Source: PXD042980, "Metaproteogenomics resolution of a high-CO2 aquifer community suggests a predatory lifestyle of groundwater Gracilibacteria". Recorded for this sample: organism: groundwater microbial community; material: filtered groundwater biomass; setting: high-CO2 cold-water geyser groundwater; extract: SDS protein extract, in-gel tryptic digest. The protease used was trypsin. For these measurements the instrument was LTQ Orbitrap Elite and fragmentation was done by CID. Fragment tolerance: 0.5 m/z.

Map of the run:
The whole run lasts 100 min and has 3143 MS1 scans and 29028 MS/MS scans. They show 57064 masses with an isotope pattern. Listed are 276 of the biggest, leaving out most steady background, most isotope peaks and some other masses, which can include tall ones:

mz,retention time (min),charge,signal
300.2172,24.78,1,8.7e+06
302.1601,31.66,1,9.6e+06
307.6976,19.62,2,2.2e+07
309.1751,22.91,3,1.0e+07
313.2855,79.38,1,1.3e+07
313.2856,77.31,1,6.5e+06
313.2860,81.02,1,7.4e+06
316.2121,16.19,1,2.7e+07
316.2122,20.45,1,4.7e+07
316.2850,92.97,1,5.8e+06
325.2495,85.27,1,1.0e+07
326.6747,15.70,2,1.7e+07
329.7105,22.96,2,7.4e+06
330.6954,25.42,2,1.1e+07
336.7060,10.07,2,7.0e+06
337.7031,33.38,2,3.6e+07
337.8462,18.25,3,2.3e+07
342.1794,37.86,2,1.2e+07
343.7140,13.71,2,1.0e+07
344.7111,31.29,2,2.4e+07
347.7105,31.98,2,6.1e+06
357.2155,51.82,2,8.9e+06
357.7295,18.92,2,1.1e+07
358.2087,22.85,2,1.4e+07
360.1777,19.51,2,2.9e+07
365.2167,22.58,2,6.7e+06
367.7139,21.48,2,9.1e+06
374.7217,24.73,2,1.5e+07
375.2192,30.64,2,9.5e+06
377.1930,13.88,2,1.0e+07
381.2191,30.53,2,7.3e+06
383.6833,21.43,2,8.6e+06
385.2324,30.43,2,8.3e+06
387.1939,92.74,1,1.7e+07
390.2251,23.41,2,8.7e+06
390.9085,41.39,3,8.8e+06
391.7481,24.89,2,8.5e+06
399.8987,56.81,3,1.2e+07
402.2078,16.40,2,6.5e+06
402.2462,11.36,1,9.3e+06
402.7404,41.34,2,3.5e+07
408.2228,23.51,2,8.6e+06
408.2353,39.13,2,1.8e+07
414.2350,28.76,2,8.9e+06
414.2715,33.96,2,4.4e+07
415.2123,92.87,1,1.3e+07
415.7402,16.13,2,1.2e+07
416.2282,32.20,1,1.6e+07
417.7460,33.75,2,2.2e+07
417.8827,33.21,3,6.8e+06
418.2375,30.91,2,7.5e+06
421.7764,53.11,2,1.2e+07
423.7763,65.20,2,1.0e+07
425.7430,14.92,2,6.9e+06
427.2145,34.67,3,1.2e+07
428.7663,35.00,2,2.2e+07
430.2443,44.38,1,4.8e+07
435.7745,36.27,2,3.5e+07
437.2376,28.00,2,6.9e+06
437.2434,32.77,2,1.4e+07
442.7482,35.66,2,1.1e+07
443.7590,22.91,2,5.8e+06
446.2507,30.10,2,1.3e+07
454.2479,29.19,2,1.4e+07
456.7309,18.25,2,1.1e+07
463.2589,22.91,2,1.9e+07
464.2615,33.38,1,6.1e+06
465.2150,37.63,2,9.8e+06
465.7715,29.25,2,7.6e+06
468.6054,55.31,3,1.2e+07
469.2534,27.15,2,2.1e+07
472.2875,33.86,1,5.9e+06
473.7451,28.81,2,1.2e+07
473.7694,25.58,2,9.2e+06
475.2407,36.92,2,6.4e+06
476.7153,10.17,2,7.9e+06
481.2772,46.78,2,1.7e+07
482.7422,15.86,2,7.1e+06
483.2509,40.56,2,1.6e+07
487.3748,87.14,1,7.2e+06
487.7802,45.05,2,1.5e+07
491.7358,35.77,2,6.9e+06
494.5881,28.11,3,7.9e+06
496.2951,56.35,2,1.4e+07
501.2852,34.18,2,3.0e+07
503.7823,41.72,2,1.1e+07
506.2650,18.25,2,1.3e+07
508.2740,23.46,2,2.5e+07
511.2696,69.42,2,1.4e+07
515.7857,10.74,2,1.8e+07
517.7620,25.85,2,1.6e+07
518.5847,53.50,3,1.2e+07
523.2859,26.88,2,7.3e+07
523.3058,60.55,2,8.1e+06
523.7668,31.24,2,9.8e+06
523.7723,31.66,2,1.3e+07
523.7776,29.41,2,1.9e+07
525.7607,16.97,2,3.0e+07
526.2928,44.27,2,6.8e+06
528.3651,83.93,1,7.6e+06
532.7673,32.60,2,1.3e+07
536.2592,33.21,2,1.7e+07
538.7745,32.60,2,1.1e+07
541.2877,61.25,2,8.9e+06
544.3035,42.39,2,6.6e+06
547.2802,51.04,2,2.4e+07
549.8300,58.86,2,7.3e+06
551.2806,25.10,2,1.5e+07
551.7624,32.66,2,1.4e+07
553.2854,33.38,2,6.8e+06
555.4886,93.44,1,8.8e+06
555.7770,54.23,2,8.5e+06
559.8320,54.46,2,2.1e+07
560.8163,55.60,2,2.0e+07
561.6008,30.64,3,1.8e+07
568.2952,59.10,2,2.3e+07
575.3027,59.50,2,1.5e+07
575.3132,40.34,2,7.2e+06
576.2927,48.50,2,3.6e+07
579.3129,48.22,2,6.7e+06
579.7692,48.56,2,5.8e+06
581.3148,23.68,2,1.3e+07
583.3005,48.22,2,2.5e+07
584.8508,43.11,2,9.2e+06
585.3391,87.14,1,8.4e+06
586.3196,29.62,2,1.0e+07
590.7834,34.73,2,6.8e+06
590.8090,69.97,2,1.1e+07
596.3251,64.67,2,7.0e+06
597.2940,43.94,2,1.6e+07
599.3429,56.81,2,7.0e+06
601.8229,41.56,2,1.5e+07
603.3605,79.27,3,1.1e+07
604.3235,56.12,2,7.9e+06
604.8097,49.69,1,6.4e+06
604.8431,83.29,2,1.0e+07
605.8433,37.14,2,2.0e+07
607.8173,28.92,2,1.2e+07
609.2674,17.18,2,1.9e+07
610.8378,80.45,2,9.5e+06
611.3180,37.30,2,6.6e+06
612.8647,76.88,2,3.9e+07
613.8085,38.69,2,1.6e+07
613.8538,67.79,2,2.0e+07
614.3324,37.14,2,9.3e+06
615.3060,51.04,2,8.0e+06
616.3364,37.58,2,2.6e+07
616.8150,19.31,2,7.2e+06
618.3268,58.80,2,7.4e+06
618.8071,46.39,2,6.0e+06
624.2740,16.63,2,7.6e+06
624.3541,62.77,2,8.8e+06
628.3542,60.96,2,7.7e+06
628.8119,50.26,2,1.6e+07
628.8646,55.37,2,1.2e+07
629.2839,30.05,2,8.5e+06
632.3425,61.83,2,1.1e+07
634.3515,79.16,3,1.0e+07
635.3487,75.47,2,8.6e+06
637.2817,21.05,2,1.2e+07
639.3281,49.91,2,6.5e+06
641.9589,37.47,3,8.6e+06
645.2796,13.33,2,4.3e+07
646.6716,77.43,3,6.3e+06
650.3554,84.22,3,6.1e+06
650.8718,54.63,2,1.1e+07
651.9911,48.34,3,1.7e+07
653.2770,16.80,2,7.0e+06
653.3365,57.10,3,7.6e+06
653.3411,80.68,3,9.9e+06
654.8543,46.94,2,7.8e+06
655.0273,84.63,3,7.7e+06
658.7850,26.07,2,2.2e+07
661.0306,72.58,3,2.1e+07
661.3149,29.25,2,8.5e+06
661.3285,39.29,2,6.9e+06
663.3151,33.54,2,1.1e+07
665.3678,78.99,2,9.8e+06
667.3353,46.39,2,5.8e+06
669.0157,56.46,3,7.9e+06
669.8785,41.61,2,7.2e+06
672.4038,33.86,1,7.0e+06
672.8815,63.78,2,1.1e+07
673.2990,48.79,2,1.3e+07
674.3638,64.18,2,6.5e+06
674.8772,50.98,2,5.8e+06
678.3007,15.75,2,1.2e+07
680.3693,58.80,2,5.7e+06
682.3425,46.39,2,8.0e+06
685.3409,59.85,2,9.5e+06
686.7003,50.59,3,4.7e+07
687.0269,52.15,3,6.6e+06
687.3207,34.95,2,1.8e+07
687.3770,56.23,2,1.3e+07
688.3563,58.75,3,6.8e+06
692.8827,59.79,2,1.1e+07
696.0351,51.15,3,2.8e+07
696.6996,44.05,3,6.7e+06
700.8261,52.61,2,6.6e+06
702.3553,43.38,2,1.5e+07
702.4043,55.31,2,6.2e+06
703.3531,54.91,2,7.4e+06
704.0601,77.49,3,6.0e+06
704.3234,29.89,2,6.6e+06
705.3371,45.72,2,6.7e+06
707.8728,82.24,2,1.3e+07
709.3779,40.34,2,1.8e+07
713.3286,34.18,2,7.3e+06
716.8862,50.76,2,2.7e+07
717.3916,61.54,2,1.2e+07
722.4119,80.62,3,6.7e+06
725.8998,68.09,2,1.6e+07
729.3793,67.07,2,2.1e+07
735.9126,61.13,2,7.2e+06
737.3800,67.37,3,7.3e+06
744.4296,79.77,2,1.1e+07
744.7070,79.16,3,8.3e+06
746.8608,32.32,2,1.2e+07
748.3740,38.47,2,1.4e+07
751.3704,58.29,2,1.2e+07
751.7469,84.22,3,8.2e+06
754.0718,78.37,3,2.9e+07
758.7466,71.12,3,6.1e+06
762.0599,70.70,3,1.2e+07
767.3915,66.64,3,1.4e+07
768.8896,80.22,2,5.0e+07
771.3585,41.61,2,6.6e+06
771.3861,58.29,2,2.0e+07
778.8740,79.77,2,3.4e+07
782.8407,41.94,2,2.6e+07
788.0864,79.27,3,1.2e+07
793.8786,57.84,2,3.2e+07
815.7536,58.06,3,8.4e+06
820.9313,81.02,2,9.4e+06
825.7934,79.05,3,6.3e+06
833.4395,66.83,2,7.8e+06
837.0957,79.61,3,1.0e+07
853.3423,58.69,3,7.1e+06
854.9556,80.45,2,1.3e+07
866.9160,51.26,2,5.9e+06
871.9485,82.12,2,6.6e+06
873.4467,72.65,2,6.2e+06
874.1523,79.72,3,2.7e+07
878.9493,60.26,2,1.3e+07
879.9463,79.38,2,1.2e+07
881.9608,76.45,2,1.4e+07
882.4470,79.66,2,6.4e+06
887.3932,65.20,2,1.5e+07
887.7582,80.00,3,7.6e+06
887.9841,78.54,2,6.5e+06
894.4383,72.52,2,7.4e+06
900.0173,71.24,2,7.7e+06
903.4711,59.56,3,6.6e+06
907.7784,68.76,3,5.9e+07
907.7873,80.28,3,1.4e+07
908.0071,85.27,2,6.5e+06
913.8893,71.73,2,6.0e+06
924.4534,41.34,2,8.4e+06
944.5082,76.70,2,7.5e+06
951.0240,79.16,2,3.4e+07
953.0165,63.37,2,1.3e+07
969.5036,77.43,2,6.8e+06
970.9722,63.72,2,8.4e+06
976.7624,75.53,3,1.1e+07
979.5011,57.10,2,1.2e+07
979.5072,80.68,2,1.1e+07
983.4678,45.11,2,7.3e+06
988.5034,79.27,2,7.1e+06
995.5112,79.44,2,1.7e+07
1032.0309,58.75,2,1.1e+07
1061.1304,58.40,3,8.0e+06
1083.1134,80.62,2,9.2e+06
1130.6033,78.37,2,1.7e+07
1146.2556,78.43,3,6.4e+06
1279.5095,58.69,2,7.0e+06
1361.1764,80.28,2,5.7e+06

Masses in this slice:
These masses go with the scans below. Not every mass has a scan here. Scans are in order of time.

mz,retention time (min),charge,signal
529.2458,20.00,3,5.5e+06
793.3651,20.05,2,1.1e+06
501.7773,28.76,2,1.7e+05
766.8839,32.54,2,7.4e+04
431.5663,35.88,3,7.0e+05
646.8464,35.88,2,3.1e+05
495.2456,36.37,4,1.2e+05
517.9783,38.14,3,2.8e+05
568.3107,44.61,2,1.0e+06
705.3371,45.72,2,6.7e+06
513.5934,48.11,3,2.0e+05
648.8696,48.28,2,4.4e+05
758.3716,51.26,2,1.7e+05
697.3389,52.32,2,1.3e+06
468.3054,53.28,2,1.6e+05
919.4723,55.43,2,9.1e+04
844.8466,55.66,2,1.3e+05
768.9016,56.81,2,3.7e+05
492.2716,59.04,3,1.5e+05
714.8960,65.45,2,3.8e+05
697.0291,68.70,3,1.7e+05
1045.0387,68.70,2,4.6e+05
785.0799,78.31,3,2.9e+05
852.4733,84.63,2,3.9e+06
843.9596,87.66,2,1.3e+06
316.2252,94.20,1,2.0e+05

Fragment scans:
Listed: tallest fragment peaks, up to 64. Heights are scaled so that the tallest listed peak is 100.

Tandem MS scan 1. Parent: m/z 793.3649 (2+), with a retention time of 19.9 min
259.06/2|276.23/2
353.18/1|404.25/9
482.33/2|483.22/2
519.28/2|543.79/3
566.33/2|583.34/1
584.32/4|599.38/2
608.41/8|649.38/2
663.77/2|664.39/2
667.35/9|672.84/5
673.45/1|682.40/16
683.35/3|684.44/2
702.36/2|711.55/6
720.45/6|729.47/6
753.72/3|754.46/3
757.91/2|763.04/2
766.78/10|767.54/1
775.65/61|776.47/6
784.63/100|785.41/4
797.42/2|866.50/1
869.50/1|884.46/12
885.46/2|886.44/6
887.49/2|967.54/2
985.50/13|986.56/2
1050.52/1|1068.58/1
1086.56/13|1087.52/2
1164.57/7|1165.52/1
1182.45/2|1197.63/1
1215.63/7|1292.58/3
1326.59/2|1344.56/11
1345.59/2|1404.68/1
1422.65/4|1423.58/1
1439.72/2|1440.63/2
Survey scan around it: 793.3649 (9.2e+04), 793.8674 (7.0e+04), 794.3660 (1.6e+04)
Assigned peaks:
y2 +EK	276.23
y3 +K	404.25
y4 +D	519.28
y5 +Y	682.40
y7 +SD	884.46
y8 +T	985.50
y9 +T	1086.56
y9(2+)	543.79
y10 +E	1215.63
y10(2+)	608.41
y11 +E	1344.56
y11(2+)	672.84
y12(2+) +I	729.47
b6	702.36
y5-18	664.39
y10-18(2+)	599.38
y11-18	1326.59
b5-17	584.32
b8-18	886.44
b10-18	1164.57
b11-18	1292.58
b12-17	1422.65
precursor-18(2+)	784.63
y5+i	683.35
y7+i	885.46
y8+i	986.56
y9+i	1087.52
y11+i	1345.59
b12-17+i	1423.58
Top candidate: QIEETTSDYDKEK
Chance of being right: 0.99

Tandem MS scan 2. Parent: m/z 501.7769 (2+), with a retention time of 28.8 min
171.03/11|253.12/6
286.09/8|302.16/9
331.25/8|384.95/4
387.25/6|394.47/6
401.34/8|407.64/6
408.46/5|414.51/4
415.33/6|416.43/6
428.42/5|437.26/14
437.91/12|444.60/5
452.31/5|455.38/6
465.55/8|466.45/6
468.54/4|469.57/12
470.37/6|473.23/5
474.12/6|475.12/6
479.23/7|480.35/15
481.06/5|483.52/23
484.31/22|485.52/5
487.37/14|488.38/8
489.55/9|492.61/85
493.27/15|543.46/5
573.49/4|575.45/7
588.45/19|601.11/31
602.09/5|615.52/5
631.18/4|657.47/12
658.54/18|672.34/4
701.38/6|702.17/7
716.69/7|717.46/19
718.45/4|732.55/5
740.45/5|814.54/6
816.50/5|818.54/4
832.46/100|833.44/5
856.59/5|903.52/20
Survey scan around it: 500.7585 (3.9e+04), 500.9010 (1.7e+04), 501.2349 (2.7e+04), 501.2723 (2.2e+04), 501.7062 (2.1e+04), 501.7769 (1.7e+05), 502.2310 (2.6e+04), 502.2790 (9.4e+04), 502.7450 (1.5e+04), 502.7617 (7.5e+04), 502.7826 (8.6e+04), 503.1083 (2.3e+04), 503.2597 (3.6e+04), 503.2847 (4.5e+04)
Assigned peaks:
y3 +LAK	331.25
y5 +GV	487.37
y6 +T	588.45
y7 +E	717.46
y8 +D	832.46
y9 +A	903.52
y9(2+)	452.31
b2 +VA	171.03
b3 +D	286.09
b4 +E	415.33
b7 +TGV	672.34
b9 +LA	856.59
y8-18	814.54
a4	387.25
precursor-18(2+)	492.61
y7+i	718.45
y8+i	833.44
Top candidate: VADETGVLAK
Chance of being right: 0.99

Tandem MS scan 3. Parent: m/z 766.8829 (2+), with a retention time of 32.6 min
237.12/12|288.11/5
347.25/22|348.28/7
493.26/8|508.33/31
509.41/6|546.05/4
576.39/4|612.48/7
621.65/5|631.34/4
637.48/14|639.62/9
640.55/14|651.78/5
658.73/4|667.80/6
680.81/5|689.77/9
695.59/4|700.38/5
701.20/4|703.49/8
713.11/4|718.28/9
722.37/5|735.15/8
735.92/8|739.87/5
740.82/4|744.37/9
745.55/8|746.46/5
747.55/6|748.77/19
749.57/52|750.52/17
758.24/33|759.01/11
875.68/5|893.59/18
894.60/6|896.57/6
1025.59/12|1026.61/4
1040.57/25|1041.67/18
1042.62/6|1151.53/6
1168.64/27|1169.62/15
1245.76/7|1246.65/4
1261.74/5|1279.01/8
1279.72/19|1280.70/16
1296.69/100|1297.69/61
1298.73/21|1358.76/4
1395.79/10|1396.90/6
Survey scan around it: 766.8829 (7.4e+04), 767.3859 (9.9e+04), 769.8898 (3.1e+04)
Assigned peaks:
y4	508.33
y5 +E	637.48
y7 +QQ	893.59
y8 +F	1040.57
y9 +Q	1168.64
y10 +Q	1296.69
y11 +V	1395.79
b2 +HV	237.12
b4 +QQ	493.26
b7 +FQQ	896.57
b8 +E	1025.59
b10 +GY	1245.76
b11 +L	1358.76
y6-18	747.55
y9-17	1151.53
y10-17	1279.72
b3-18	347.25
a5	612.48
precursor-18(2+)	758.24
y4+i	509.41
y7+i	894.60
b8+i	1026.61
y8+i	1041.67
y9+i	1169.62
b10+i	1246.65
y10-17+i	1280.70
y10+i	1297.69
y11+i	1396.90
Top candidate: HVQQFQQEGYLR
Chance of being right: 0.99

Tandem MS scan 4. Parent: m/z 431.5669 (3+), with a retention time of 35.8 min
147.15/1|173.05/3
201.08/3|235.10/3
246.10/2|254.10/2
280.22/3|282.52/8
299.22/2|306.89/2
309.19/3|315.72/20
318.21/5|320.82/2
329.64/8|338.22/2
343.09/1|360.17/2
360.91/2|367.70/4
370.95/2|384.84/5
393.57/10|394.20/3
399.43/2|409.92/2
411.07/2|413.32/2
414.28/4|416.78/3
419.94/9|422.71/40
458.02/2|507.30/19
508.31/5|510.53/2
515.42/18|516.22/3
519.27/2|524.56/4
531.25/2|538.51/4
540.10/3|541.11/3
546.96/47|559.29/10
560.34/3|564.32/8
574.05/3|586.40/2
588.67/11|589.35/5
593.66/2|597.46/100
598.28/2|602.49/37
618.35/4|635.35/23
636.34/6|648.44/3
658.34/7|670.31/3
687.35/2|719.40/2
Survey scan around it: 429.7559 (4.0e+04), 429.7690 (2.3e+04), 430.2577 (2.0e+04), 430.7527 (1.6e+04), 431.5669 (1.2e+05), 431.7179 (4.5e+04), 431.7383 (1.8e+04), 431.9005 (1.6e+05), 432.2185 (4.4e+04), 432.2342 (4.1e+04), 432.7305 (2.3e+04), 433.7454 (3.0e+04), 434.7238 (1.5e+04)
Assigned peaks:
y4	507.30
y5 +Q	635.35
y5(2+)	318.21
y6(2+) +V	367.70
y9(2+) +KDD	546.96
y10(2+) +T	597.46
b2 +VT	201.08
b5 +KDD	559.29
b5(2+)	280.22
b6 +V	658.34
b6(2+)	329.64
b7(2+) +Q	393.57
y5-17	618.35
b9-18(2+)	515.42
a2	173.05
y4+i	508.31
b5+i	560.34
y5+i	636.34
Top candidate: VTKDDVQNFVK
Chance of being right: 0.99

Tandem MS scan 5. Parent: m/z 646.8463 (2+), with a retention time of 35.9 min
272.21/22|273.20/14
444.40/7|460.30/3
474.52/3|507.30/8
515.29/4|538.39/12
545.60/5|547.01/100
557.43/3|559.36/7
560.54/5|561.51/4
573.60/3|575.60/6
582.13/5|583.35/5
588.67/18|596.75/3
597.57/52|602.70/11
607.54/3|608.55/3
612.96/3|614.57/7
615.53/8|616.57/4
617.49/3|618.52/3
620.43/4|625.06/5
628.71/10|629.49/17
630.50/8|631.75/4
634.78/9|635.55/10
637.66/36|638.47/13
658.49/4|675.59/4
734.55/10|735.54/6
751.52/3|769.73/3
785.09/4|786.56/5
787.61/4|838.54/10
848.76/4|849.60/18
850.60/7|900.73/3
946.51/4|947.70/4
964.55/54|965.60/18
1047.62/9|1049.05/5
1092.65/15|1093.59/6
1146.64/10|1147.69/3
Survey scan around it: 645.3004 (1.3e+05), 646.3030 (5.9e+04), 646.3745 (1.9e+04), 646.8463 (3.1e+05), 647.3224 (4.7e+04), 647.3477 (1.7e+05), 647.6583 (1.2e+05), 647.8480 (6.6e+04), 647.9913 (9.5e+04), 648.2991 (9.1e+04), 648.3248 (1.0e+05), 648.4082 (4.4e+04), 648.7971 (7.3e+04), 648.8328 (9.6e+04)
Same neutral mass as scan 4, at another charge and at about the same time. Recurring here: scan 4's b5, b6, y4, y5, y9(2+) and y10(2+).
Assigned peaks:
y4	507.30
y5 +Q	635.55
y6 +V	734.55
y7 +D	849.60
y8 +D	964.55
y9 +K	1092.65
y9(2+)	547.01
y10(2+) +T	597.57
b4	444.40
b5 +D	559.36
b6 +V	658.49
b7 +Q	786.56
b9 +NF	1047.62
b10 +V	1146.64
y8-18	946.51
precursor-18(2+)	637.66
y6+i	735.54
y7+i	850.60
y8+i	965.60
y9+i	1093.59
b10+i	1147.69
Top candidate: VTKDDVQNFVK
Chance of being right: 0.99

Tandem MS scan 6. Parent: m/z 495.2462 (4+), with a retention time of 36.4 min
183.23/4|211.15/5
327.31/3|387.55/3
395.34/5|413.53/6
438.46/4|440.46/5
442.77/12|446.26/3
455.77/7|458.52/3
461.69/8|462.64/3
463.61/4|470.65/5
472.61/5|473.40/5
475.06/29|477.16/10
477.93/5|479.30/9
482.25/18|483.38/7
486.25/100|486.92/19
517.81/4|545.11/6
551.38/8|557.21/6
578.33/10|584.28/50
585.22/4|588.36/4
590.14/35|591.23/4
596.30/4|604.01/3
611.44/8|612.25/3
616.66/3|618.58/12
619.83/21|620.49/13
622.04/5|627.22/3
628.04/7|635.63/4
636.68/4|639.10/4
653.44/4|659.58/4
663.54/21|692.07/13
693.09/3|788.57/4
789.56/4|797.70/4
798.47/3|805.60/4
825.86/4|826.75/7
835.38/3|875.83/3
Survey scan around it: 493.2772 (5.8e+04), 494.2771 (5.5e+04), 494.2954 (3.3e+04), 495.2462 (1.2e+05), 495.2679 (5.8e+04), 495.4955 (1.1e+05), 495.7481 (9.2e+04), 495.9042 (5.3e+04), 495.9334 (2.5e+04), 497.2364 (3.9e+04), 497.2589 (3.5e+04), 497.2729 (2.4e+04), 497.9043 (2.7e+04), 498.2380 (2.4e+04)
Assigned peaks:
y3 +IWK	446.26
y10(2+)	619.83
y11(2+) +S	663.54
y11(3+)	442.77
y12(2+) +G	692.07
y12(3+)	461.69
y16(3+)	590.14
b2 +PI	211.15
b5 +VGD	482.25
b6 +N	596.30
b7 +G	653.44
b6-18	578.33
a2	183.23
b5+i	483.38
Top candidate: PIVGDNGSGM[+15.9949]HVHQSIWK
Chance of being right: 0.99

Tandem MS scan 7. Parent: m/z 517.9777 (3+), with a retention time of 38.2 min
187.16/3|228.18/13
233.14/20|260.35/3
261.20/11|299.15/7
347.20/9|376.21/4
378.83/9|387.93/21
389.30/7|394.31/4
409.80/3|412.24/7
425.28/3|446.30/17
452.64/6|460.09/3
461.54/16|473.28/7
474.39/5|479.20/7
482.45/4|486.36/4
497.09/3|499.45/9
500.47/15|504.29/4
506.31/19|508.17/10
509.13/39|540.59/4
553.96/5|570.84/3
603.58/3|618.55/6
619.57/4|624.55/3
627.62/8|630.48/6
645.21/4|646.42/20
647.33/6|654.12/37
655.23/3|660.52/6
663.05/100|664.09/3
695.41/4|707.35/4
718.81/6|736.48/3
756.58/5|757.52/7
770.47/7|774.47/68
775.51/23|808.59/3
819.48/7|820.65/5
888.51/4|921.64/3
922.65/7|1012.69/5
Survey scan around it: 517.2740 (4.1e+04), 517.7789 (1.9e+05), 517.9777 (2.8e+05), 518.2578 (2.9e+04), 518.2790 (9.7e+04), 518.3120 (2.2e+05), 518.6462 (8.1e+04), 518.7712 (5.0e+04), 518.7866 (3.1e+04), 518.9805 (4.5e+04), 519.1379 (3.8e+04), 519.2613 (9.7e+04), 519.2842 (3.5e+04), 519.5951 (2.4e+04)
Assigned peaks:
y3 +TAR	347.20
y4 +V	446.30
y6 +LA	630.48
y10	1012.69
y11(2+) +K	570.84
y12(2+) +I	627.62
y13(2+) +A	663.05
b2 +VQ	228.18
b3 +A	299.15
b4 +I	412.24
b9	922.65
b9(2+)	461.54
b11(2+) +LA	553.96
b13(2+) +VT	654.12
b4-18	394.31
Top candidate: VQAIKPSPTLAVTAR
Chance of being right: 0.99

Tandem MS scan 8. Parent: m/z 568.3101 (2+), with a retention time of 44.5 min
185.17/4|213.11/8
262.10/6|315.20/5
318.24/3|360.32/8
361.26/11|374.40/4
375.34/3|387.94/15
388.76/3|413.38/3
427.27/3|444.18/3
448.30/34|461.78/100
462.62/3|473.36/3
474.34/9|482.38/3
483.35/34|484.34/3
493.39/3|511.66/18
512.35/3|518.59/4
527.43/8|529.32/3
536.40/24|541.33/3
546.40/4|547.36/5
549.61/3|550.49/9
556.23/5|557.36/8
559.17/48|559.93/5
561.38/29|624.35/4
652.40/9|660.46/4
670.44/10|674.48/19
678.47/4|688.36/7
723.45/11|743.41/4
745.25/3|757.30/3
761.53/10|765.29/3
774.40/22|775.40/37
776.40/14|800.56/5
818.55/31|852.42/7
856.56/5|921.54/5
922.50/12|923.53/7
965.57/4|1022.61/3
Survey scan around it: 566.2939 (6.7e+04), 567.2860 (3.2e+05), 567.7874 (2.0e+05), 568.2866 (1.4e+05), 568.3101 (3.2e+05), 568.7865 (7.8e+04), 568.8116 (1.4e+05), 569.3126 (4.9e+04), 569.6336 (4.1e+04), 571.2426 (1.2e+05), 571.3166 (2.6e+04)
Assigned peaks:
y2 +SR	262.10
y3 +V	361.26
y4 +S	448.30
y5 +L	561.38
y6 +L	674.48
y7 +S	761.53
y8 +G	818.55
y9 +M[+15.9949]	965.57
y9(2+)	483.35
y10 +G	1022.61
b3 +LGM[+15.9949]	318.24
b7	688.36
b8 +S	775.40
y7-18	743.41
y8-18	800.56
y9-18(2+)	474.34
b5-18	444.18
b6-18	557.36
b7-18	670.44
b9-18	856.56
a6	547.36
a7	660.46
precursor-18(2+)	559.17
b8+i	776.40
Top candidate: LGM[+15.9949]GSLLSVSR
Chance of being right: 0.99

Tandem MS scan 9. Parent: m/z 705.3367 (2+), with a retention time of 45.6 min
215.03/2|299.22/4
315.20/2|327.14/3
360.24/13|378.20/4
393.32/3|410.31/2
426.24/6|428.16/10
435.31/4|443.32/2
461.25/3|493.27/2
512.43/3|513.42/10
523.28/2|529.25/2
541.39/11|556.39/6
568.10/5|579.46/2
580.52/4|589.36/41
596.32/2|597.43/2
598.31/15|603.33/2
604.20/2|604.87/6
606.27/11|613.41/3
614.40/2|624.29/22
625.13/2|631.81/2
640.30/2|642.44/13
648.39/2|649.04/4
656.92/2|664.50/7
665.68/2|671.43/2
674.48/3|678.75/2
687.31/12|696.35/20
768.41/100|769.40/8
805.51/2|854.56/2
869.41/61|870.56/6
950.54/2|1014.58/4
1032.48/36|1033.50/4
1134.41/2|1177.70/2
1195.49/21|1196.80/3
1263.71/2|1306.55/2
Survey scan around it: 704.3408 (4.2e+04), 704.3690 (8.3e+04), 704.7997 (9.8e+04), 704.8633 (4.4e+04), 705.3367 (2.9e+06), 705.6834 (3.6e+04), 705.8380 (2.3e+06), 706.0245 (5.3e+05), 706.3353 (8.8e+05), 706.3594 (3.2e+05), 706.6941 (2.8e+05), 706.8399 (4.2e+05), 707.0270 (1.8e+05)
Assigned peaks:
y3 +M[+15.9949]VK	393.32
y4 +Y	556.39
y6 +PD	768.41
y7 +T	869.41
y7(2+)	435.31
y8 +Y	1032.48
y9 +Y	1195.49
y9(2+)	598.31
y10(2+) +T	649.04
b3 +LTY	378.20
b4 +Y	541.39
b5 +T	642.44
b10	1263.71
y8-18	1014.58
y9-18(2+)	589.36
b3-18	360.24
b4-18	523.28
b5-18	624.29
a4	513.42
precursor-18(2+)	696.35
b5-18+i	625.13
y6+i	769.40
y7+i	870.56
y8+i	1033.50
Top candidate: LTYYTPDYM[+15.9949]VK
Chance of being right: 0.99

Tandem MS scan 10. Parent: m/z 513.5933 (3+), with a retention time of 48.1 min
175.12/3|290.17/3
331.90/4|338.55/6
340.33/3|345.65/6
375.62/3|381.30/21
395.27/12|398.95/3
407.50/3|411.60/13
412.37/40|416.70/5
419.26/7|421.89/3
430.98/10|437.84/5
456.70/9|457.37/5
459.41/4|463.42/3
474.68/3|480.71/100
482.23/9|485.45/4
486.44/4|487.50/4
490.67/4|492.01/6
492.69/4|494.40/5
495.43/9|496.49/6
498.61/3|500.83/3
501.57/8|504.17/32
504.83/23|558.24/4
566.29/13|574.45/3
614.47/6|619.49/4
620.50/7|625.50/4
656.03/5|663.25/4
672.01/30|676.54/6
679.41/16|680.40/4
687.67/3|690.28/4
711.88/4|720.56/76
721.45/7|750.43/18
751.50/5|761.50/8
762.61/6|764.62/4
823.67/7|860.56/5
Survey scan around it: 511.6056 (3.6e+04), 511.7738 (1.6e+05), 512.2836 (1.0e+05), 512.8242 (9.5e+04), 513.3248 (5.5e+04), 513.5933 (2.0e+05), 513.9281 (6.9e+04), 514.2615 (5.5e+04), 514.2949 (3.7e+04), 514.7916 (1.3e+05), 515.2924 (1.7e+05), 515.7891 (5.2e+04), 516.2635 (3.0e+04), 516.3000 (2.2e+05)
Assigned peaks:
y1 +R	175.12
y2 +D	290.17
y3 +E	419.26
y4 +M[+15.9949]	566.29
y5 +L	679.41
y6 +A	750.43
y10(2+)	614.47
y11(2+) +D	672.01
y12(2+) +P	720.56
y12(3+)	480.71
b6	676.54
b7(2+) +I	395.27
b8 +A	860.56
b8(2+)	430.98
b11(2+) +LM[+15.9949]E	625.50
a7	761.50
y5+i	680.40
y6+i	751.50
Top candidate: VPDIHNIALM[+15.9949]EDR
Chance of being right: 0.99

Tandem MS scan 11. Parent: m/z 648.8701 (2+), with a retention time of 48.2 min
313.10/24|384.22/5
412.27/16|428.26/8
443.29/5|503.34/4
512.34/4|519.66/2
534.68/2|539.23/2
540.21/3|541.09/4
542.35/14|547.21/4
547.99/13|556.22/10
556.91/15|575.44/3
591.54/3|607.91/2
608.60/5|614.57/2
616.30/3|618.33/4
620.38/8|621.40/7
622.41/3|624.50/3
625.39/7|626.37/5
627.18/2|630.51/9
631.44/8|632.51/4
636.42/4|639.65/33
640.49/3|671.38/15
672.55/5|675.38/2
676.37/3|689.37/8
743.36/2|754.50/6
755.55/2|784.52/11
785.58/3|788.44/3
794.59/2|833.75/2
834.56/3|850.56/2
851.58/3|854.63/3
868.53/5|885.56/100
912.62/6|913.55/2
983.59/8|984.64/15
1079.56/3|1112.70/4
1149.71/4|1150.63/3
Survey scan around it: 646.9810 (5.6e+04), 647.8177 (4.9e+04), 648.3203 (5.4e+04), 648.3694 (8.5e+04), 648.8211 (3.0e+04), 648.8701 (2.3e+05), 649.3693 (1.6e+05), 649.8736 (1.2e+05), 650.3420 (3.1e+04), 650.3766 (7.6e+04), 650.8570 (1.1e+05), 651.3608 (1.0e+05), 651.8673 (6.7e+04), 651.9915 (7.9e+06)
Assigned peaks:
y4	428.26
y5 +N	542.35
y6 +E	671.38
y7 +I	784.52
y8 +Q	912.62
y9 +A	983.59
y10(2+) +Q	556.22
b3 +AIQ	313.10
b4 +A	384.22
b5 +Q	512.34
b6 +I	625.39
b7 +E	754.50
b8 +N	868.53
b11 +PLA	1149.71
b8-18	850.56
precursor-18(2+)	639.65
y6+i	672.55
b7+i	755.55
y7+i	785.58
y8+i	913.55
b11+i	1150.63
Top candidate: AIQAQIENPLAK as its M+1 isotope
Chance of being right: 0.50
Runners-up: AIQAQLENPLAK as its M+1 isotope - 0.50
The I/L forms fit the peaks equally well.

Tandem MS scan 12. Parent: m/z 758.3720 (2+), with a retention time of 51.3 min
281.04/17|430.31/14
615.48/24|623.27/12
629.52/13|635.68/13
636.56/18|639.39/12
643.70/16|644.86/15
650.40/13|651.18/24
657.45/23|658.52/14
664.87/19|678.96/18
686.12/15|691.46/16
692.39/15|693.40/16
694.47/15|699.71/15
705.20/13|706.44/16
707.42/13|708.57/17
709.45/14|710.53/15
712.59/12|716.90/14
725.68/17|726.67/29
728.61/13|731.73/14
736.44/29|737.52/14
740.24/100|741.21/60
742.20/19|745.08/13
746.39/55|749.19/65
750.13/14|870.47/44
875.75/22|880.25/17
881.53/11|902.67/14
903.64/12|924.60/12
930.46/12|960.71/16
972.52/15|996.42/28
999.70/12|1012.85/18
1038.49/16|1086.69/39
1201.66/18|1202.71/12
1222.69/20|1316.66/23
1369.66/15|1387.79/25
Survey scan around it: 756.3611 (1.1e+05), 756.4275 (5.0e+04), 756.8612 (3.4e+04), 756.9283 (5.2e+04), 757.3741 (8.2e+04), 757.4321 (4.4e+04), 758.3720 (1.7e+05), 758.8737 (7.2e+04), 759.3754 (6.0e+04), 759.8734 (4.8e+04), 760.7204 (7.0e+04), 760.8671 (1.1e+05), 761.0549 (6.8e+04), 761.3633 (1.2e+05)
Assigned peaks:
y6	636.56
y8 +SF	870.47
y9 +E	999.70
y10 +S	1086.69
y11 +D	1201.66
y12 +D	1316.66
y13 +A	1387.79
b4	430.31
b10	1038.49
b12 +LA	1222.69
b13 +F	1369.66
precursor-18(2+)	749.19
y11+i	1202.71
Top candidate: KADDSESFSALAFK
Chance of being right: 0.99

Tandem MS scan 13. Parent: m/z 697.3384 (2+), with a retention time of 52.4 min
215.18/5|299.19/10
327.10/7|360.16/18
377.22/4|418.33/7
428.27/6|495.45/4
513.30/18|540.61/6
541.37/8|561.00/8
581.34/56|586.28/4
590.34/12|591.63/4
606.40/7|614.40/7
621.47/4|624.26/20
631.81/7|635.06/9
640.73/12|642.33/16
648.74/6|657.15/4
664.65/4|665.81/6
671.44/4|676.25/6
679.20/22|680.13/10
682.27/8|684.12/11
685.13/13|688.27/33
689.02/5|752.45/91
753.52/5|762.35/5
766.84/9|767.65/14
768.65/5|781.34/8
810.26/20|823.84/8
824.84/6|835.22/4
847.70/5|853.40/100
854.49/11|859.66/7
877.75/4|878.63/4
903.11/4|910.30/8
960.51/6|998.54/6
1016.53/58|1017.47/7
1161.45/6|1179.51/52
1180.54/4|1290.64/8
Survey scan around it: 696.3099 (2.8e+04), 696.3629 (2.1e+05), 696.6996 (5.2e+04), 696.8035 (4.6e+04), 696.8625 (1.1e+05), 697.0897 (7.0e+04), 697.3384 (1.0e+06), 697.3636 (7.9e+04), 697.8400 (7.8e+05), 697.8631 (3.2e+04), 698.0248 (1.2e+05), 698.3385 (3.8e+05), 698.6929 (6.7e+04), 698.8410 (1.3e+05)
Relative to scan 9, the neutral mass is about 16.00 Da lighter. Recurring here: that scan's b4 and b5. Moved by the same mass: that scan's y3 to 377.22, y6 to 752.45, y7 to 853.40, y8 to 1016.53, y9 to 1179.51.
Assigned peaks:
y3 +MVK	377.22
y6 +PDY	752.45
y7 +T	853.40
y8 +Y	1016.53
y9 +Y	1179.51
y9(2+)	590.34
y10(2+) +T	640.73
b2 +LT	215.18
b4 +YY	541.37
b5 +T	642.33
b7 +PD	854.49
b8 +Y	1017.47
y8-18	998.54
y9-18(2+)	581.34
b5-18	624.26
a4	513.30
a5	614.40
b3-18 or y3-17	360.16
precursor-18(2+)	688.27
y6+i	753.52
y9+i	1180.54
Top candidate: LTYYTPDYMVK
Chance of being right: 0.99

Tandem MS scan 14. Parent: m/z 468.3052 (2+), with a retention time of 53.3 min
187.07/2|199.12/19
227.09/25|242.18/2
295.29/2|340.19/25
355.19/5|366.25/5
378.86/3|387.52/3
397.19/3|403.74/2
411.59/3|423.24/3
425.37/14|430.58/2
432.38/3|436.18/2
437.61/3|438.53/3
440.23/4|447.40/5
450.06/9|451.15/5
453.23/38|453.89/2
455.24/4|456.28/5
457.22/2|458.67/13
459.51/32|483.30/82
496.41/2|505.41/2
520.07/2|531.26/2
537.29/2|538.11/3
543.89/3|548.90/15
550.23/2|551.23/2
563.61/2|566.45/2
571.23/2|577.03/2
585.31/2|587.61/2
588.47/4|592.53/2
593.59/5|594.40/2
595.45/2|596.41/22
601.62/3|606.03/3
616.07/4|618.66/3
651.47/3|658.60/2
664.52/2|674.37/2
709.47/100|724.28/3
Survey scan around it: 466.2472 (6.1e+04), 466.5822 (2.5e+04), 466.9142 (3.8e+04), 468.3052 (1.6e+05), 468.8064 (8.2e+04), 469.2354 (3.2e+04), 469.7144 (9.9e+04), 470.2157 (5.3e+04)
Assigned peaks:
y4	483.30
y5 +I	596.41
y6 +L	709.47
b2 +LI	227.09
b3 +L	340.19
b4 +I	453.23
a2	199.12
a4	425.37
precursor-18(2+)	459.51
Top candidate: LILIPNPR
Chance of being right: 0.99

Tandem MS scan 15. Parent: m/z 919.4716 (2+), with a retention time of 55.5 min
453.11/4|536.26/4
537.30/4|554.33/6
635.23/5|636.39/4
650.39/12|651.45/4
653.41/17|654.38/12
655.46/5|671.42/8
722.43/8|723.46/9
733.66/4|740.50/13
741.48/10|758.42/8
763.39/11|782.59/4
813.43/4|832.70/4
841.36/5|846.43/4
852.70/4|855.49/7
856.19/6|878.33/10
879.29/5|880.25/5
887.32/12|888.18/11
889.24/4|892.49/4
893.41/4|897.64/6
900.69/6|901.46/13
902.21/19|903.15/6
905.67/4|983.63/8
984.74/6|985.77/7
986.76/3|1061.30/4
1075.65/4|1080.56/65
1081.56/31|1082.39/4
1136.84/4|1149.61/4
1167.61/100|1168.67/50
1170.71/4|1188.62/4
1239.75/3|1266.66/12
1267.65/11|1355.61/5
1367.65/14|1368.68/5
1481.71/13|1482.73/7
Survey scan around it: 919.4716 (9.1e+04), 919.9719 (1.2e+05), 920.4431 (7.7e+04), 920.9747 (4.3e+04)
Assigned peaks:
y6	650.39
y7 +I	763.39
y9 +GY	983.63
y10 +P	1080.56
y11 +S	1167.61
y12 +V	1266.66
y13 +T	1367.65
y14 +N	1481.71
b7	671.42
b8 +S	758.42
b9 +P	855.49
b11 +GY	1075.65
b12 +I	1188.62
y11-18	1149.61
b6-18	554.33
b7-18	653.41
b8-18	740.50
b12-18	1170.71
y6+i	651.45
y9+i	984.74
y10+i	1081.56
y11+i	1168.67
y12+i	1267.65
y13+i	1368.68
y14+i	1482.73
Top candidate: GVTVNTVSPGYIGTDMVK
Chance of being right: 0.99

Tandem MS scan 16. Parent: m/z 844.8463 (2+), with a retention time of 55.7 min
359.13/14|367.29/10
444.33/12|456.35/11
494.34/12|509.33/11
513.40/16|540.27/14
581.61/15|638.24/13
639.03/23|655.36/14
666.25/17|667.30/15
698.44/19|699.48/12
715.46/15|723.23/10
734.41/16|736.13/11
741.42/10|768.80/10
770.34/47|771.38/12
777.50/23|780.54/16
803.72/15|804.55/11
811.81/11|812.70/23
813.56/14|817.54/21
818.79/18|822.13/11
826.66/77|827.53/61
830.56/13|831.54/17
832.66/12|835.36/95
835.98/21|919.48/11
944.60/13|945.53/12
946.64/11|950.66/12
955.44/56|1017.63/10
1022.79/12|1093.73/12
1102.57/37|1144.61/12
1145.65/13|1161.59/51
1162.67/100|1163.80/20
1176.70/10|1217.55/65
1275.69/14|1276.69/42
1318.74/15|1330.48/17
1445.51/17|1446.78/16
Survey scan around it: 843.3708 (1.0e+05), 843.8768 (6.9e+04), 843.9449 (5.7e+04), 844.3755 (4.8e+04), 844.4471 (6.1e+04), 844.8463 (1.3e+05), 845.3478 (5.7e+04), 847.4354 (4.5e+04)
Assigned peaks:
y4	540.27
y5 +D	655.36
y6 +D	770.34
y8 +NA	955.44
y9 +F	1102.57
y10 +D	1217.55
y11 +I	1330.48
y12 +D	1445.51
b3 +NED	359.13
b6 +IDF	734.41
b8 +NA	919.48
y5-17	638.24
a4	444.33
precursor-18(2+)	835.36
y6+i	771.38
Top candidate: NEDIDFNADDFM[+15.9949]AR
Chance of being right: 0.99

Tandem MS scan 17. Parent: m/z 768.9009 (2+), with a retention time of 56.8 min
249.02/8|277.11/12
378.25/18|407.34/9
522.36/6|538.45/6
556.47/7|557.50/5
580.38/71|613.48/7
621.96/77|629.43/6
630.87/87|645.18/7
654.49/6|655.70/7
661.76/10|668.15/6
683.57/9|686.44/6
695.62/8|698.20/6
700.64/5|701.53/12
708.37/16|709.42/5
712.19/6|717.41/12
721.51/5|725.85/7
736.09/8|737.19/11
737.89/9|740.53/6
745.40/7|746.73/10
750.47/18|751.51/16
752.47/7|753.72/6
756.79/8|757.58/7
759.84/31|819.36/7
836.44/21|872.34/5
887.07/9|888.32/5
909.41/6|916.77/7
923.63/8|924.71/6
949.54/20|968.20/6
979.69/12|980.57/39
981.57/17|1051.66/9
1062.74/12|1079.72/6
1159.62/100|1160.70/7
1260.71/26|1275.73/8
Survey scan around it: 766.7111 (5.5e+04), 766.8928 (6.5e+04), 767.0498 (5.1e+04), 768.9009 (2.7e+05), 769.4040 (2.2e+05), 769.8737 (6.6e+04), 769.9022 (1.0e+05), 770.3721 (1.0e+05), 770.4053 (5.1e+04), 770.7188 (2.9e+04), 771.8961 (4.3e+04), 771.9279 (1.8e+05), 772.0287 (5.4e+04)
Assigned peaks:
y3 +YPK	407.34
y4 +D	522.36
y6 +GE	708.37
y7 +Q	836.44
y8 +I	949.54
y9 +L	1062.74
y10 +P	1159.62
y10(2+)	580.38
y11 +T	1260.71
y11(2+)	630.87
b2 +YL	277.11
b3 +T	378.25
b6 +PLI	701.53
y7-17	819.36
y11-18(2+)	621.96
b11-18	1275.73
precursor-18(2+)	759.84
y6+i	709.42
y10+i	1160.70
Top candidate: YLTPLIQGEDYPK
Chance of being right: 0.99

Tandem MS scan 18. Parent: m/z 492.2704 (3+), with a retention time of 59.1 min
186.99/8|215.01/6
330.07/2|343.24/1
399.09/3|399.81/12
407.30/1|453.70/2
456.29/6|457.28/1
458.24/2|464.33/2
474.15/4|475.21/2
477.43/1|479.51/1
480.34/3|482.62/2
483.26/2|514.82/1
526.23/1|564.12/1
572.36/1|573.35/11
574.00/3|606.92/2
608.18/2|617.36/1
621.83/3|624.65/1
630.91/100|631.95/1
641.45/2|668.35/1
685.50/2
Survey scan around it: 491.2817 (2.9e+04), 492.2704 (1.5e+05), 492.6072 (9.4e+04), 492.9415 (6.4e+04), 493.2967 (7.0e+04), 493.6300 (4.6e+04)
Assigned peaks:
y6	685.50
y7(2+) +L	399.81
y8(2+) +L	456.29
y10(2+) +YA	573.35
y11(2+) +D	630.91
b2 +DV	215.01
y11-18(2+)	621.83
a2	186.99
Top candidate: DVDYALLIGSRPR
Chance of being right: 0.95

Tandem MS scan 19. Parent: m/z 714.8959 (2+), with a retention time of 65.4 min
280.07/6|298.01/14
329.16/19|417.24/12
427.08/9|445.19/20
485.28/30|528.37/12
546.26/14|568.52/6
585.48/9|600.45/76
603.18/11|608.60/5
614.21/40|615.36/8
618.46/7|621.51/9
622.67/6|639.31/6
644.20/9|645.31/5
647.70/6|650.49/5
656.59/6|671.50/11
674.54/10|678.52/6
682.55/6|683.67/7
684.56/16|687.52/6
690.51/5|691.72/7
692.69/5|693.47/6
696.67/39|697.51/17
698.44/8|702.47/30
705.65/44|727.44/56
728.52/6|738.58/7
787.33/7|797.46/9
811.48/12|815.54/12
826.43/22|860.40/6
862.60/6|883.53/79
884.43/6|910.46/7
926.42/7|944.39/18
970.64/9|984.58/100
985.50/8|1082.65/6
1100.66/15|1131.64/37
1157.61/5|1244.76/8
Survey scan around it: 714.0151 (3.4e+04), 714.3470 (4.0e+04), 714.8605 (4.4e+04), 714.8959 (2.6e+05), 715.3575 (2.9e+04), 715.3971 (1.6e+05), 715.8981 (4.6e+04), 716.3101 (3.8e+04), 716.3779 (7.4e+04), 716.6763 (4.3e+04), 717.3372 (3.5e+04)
Assigned peaks:
y3 +GPR	329.16
y5 +GV	485.28
y6 +E	614.21
y7 +I	727.44
y8 +V	826.43
y9 +G	883.53
y10 +T	984.58
y11 +F	1131.64
y12 +L	1244.76
y13(2+) +P	671.50
b3 +SPL	298.01
b4 +F	445.19
b5 +T	546.26
b6 +G	603.18
b7 +V	702.47
b8 +I	815.54
b9 +E	944.39
b11 +GV	1100.66
b12 +G	1157.61
b3-18	280.07
b4-18	427.08
b5-18	528.37
b8-18	797.46
b9-18	926.42
b11-18	1082.65
a4	417.24
precursor-18(2+)	705.65
y6+i	615.36
y7+i	728.52
y9+i	884.43
y10+i	985.50
Top candidate: SPLFTGVIEGVGPR
Chance of being right: 0.99

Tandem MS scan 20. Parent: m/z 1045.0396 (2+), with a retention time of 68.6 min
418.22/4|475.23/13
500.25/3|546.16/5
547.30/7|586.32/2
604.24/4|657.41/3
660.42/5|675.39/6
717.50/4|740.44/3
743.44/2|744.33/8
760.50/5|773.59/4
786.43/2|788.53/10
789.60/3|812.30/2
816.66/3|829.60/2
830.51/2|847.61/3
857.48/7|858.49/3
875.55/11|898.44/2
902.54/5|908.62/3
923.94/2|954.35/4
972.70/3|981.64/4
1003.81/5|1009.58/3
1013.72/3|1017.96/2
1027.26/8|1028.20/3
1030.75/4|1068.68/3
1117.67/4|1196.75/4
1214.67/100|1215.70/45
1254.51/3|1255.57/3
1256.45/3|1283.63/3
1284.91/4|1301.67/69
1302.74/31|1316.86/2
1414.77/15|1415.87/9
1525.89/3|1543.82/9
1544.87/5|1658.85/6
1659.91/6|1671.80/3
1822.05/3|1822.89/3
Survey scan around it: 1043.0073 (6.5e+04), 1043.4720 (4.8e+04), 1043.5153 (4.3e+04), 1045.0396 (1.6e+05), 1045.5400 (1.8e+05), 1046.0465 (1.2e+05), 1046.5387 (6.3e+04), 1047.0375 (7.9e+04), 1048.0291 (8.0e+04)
Assigned peaks:
y4	418.22
y5 +E	547.30
y6 +L	660.42
y7 +L	773.59
y8 +E	902.54
y10 +SQ	1117.67
y11 +P	1214.67
y12 +S	1301.67
y13 +L	1414.77
y14 +E	1543.82
y15 +D	1658.85
y16 +Y	1822.05
y18(2+) +PV	1009.58
b5	546.16
b6 +E	675.39
b7 +L	788.53
b8 +S	875.55
b15	1671.80
y11-18	1196.75
y12-18	1283.63
b6-18	657.41
b8-18	857.48
a7	760.50
b7+i	789.60
b8-18+i	858.49
y11+i	1215.70
y12+i	1302.74
y13+i	1415.87
y14+i	1544.87
y15+i	1659.91
y16+i	1822.89
Top candidate: APVYDELSPSQELLETGIK
Chance of being right: 0.99

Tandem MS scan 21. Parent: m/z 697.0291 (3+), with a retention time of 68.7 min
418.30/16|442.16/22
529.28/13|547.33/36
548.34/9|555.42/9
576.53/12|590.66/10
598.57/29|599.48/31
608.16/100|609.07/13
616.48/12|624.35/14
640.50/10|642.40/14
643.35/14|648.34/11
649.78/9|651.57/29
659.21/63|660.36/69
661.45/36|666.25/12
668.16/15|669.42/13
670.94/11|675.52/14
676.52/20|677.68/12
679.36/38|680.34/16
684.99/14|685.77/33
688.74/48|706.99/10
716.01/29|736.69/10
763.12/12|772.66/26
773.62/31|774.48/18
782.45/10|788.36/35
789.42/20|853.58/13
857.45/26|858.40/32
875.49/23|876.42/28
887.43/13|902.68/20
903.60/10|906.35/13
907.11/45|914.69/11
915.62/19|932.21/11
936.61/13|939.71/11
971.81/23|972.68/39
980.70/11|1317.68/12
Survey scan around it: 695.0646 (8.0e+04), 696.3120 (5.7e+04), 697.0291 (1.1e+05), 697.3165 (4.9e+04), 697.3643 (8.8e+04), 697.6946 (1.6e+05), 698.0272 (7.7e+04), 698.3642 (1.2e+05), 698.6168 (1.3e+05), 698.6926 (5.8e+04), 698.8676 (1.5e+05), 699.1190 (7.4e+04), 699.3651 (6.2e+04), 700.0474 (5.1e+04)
The same neutral mass as scan 20, in a different charge state and at about the same time. Recurring here: scan 20's b6, b7, b8, y4, y5, y6 and y7.
Assigned peaks:
y4	418.30
y5 +E	547.33
y6 +L	660.36
y7 +L	773.62
y11(2+)	608.16
y12(2+) +S	651.57
y14(2+) +EL	772.66
b6	675.52
b7 +L	788.36
b8 +S	875.49
b12(2+)	659.21
b17(2+)	915.62
b8-18	857.45
y6-18 or y12-18(2+)	642.40
y8 or y16-18(2+)	902.68
y5+i	548.34
y6+i	661.45
y7+i	774.48
b7+i	789.42
Top candidate: APVYDELSPSQELLETGIK
Chance of being right: 0.99

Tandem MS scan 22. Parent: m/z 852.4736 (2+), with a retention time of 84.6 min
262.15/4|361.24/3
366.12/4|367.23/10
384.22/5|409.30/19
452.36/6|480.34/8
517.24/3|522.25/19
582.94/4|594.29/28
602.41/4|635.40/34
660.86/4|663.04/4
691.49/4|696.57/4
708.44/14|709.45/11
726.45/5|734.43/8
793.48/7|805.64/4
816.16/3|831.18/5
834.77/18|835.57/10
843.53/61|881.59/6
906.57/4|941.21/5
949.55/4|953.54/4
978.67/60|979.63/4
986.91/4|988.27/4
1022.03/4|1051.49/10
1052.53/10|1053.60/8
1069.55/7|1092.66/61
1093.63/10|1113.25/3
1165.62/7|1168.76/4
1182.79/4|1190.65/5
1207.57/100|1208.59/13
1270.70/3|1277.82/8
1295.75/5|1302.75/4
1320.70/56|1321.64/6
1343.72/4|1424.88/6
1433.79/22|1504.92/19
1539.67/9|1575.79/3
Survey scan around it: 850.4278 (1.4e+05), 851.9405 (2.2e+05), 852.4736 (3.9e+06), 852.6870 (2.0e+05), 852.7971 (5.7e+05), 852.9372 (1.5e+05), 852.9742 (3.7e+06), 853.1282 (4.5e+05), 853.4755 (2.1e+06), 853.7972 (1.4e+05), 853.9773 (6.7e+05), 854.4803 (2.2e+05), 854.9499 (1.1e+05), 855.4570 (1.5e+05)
Assigned peaks:
y2 +DK	262.15
y3 +F	409.30
y4 +L	522.25
y5 +L	635.40
y6 +V	734.43
y7 +F	881.59
y8 +P	978.67
y9 +N	1092.66
y10 +D	1207.57
y11 +L	1320.70
y11(2+)	660.86
y12 +L	1433.79
y13 +A	1504.92
y14 +A	1575.79
b4	384.22
b7 +LDN	726.45
b10 +PFV	1069.55
b11 +L	1182.79
b12 +L	1295.75
y10-17	1190.65
y11-18	1302.75
b4-18	366.12
b4-17	367.23
b5-17	480.34
b6-18	594.29
b9-17	953.54
b10-18	1051.49
b10-17	1052.53
b11-17	1165.62
b12-18	1277.82
b13-18	1424.88
b7-18 or y12-18(2+)	708.44
precursor-18(2+)	843.53
y8+i	979.63
b10-17+i	1053.60
y9+i	1093.63
y10+i	1208.59
y11+i	1321.64
Top candidate: QAALLDNPFVLLFDK
Chance of being right: 0.99

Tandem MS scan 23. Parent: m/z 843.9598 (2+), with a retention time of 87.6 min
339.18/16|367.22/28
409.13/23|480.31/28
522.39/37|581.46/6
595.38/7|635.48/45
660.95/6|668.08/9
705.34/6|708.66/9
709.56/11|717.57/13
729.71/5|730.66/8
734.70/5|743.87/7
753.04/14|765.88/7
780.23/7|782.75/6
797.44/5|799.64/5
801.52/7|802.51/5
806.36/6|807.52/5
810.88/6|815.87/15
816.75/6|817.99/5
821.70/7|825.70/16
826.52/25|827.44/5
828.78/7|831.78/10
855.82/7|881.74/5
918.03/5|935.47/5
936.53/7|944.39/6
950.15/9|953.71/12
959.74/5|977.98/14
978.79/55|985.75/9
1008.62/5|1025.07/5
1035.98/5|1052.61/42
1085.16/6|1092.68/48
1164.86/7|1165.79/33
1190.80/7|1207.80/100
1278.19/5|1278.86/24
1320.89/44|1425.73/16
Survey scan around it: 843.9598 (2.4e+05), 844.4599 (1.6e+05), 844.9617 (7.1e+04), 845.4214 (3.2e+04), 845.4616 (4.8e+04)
Compared with scan 22, this peptide measures about 17.03 Da lighter. Shared peaks include scan 22's y5, y6, y7, y8, y9, y10, y11 and y11(2+). Shifted by that mass: that scan's b4 to 367.22, b7 to 709.56, b10 to 1052.61, b11 to 1165.79, b12 to 1278.86.
Assigned peaks:
y3 +FDK	409.13
y4 +L	522.39
y5 +L	635.48
y6 +V	734.70
y7 +F	881.74
y8 +P	978.79
y9 +N	1092.68
y10 +D	1207.80
y11 +L	1320.89
y11(2+)	660.95
y13(2+) +AL	753.04
b4	367.22
b5 +L	480.31
b6 +D	595.38
b7 +N	709.56
b8 +P	806.36
b9 +F	953.71
b10 +V	1052.61
b11 +L	1165.79
b12 +L	1278.86
b13 +F	1425.73
y10-17	1190.80
y12-18(2+)	708.66
b9-18	935.47
b9-17	936.53
a4	339.18
y12(2+) or y6-17	717.57
Top candidate: [-17.0265]-QAALLDNPFVLLFDK
Chance of being right: 0.99

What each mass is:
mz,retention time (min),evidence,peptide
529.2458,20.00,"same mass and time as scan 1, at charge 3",QIEETTSDYDKEK
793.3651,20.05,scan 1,QIEETTSDYDKEK
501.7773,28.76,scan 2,VADETGVLAK
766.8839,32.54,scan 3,HVQQFQQEGYLR
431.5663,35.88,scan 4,VTKDDVQNFVK
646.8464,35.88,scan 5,VTKDDVQNFVK
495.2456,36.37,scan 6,PIVGDNGSGM[+15.9949]HVHQSIWK
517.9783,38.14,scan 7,VQAIKPSPTLAVTAR
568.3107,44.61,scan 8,LGM[+15.9949]GSLLSVSR
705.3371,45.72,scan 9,LTYYTPDYM[+15.9949]VK
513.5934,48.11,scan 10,VPDIHNIALM[+15.9949]EDR
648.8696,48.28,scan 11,AIQAQIENPLAK as its M+1 isotope (I or L uncertain)
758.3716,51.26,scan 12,KADDSESFSALAFK
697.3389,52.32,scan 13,LTYYTPDYMVK
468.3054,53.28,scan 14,LILIPNPR
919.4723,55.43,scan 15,GVTVNTVSPGYIGTDMVK
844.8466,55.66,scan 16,NEDIDFNADDFM[+15.9949]AR
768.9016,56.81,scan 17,YLTPLIQGEDYPK
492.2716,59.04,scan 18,DVDYALLIGSRPR
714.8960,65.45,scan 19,SPLFTGVIEGVGPR
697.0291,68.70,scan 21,APVYDELSPSQELLETGIK
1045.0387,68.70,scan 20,APVYDELSPSQELLETGIK
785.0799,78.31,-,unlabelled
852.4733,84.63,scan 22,QAALLDNPFVLLFDK
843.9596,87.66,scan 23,[-17.0265]-QAALLDNPFVLLFDK
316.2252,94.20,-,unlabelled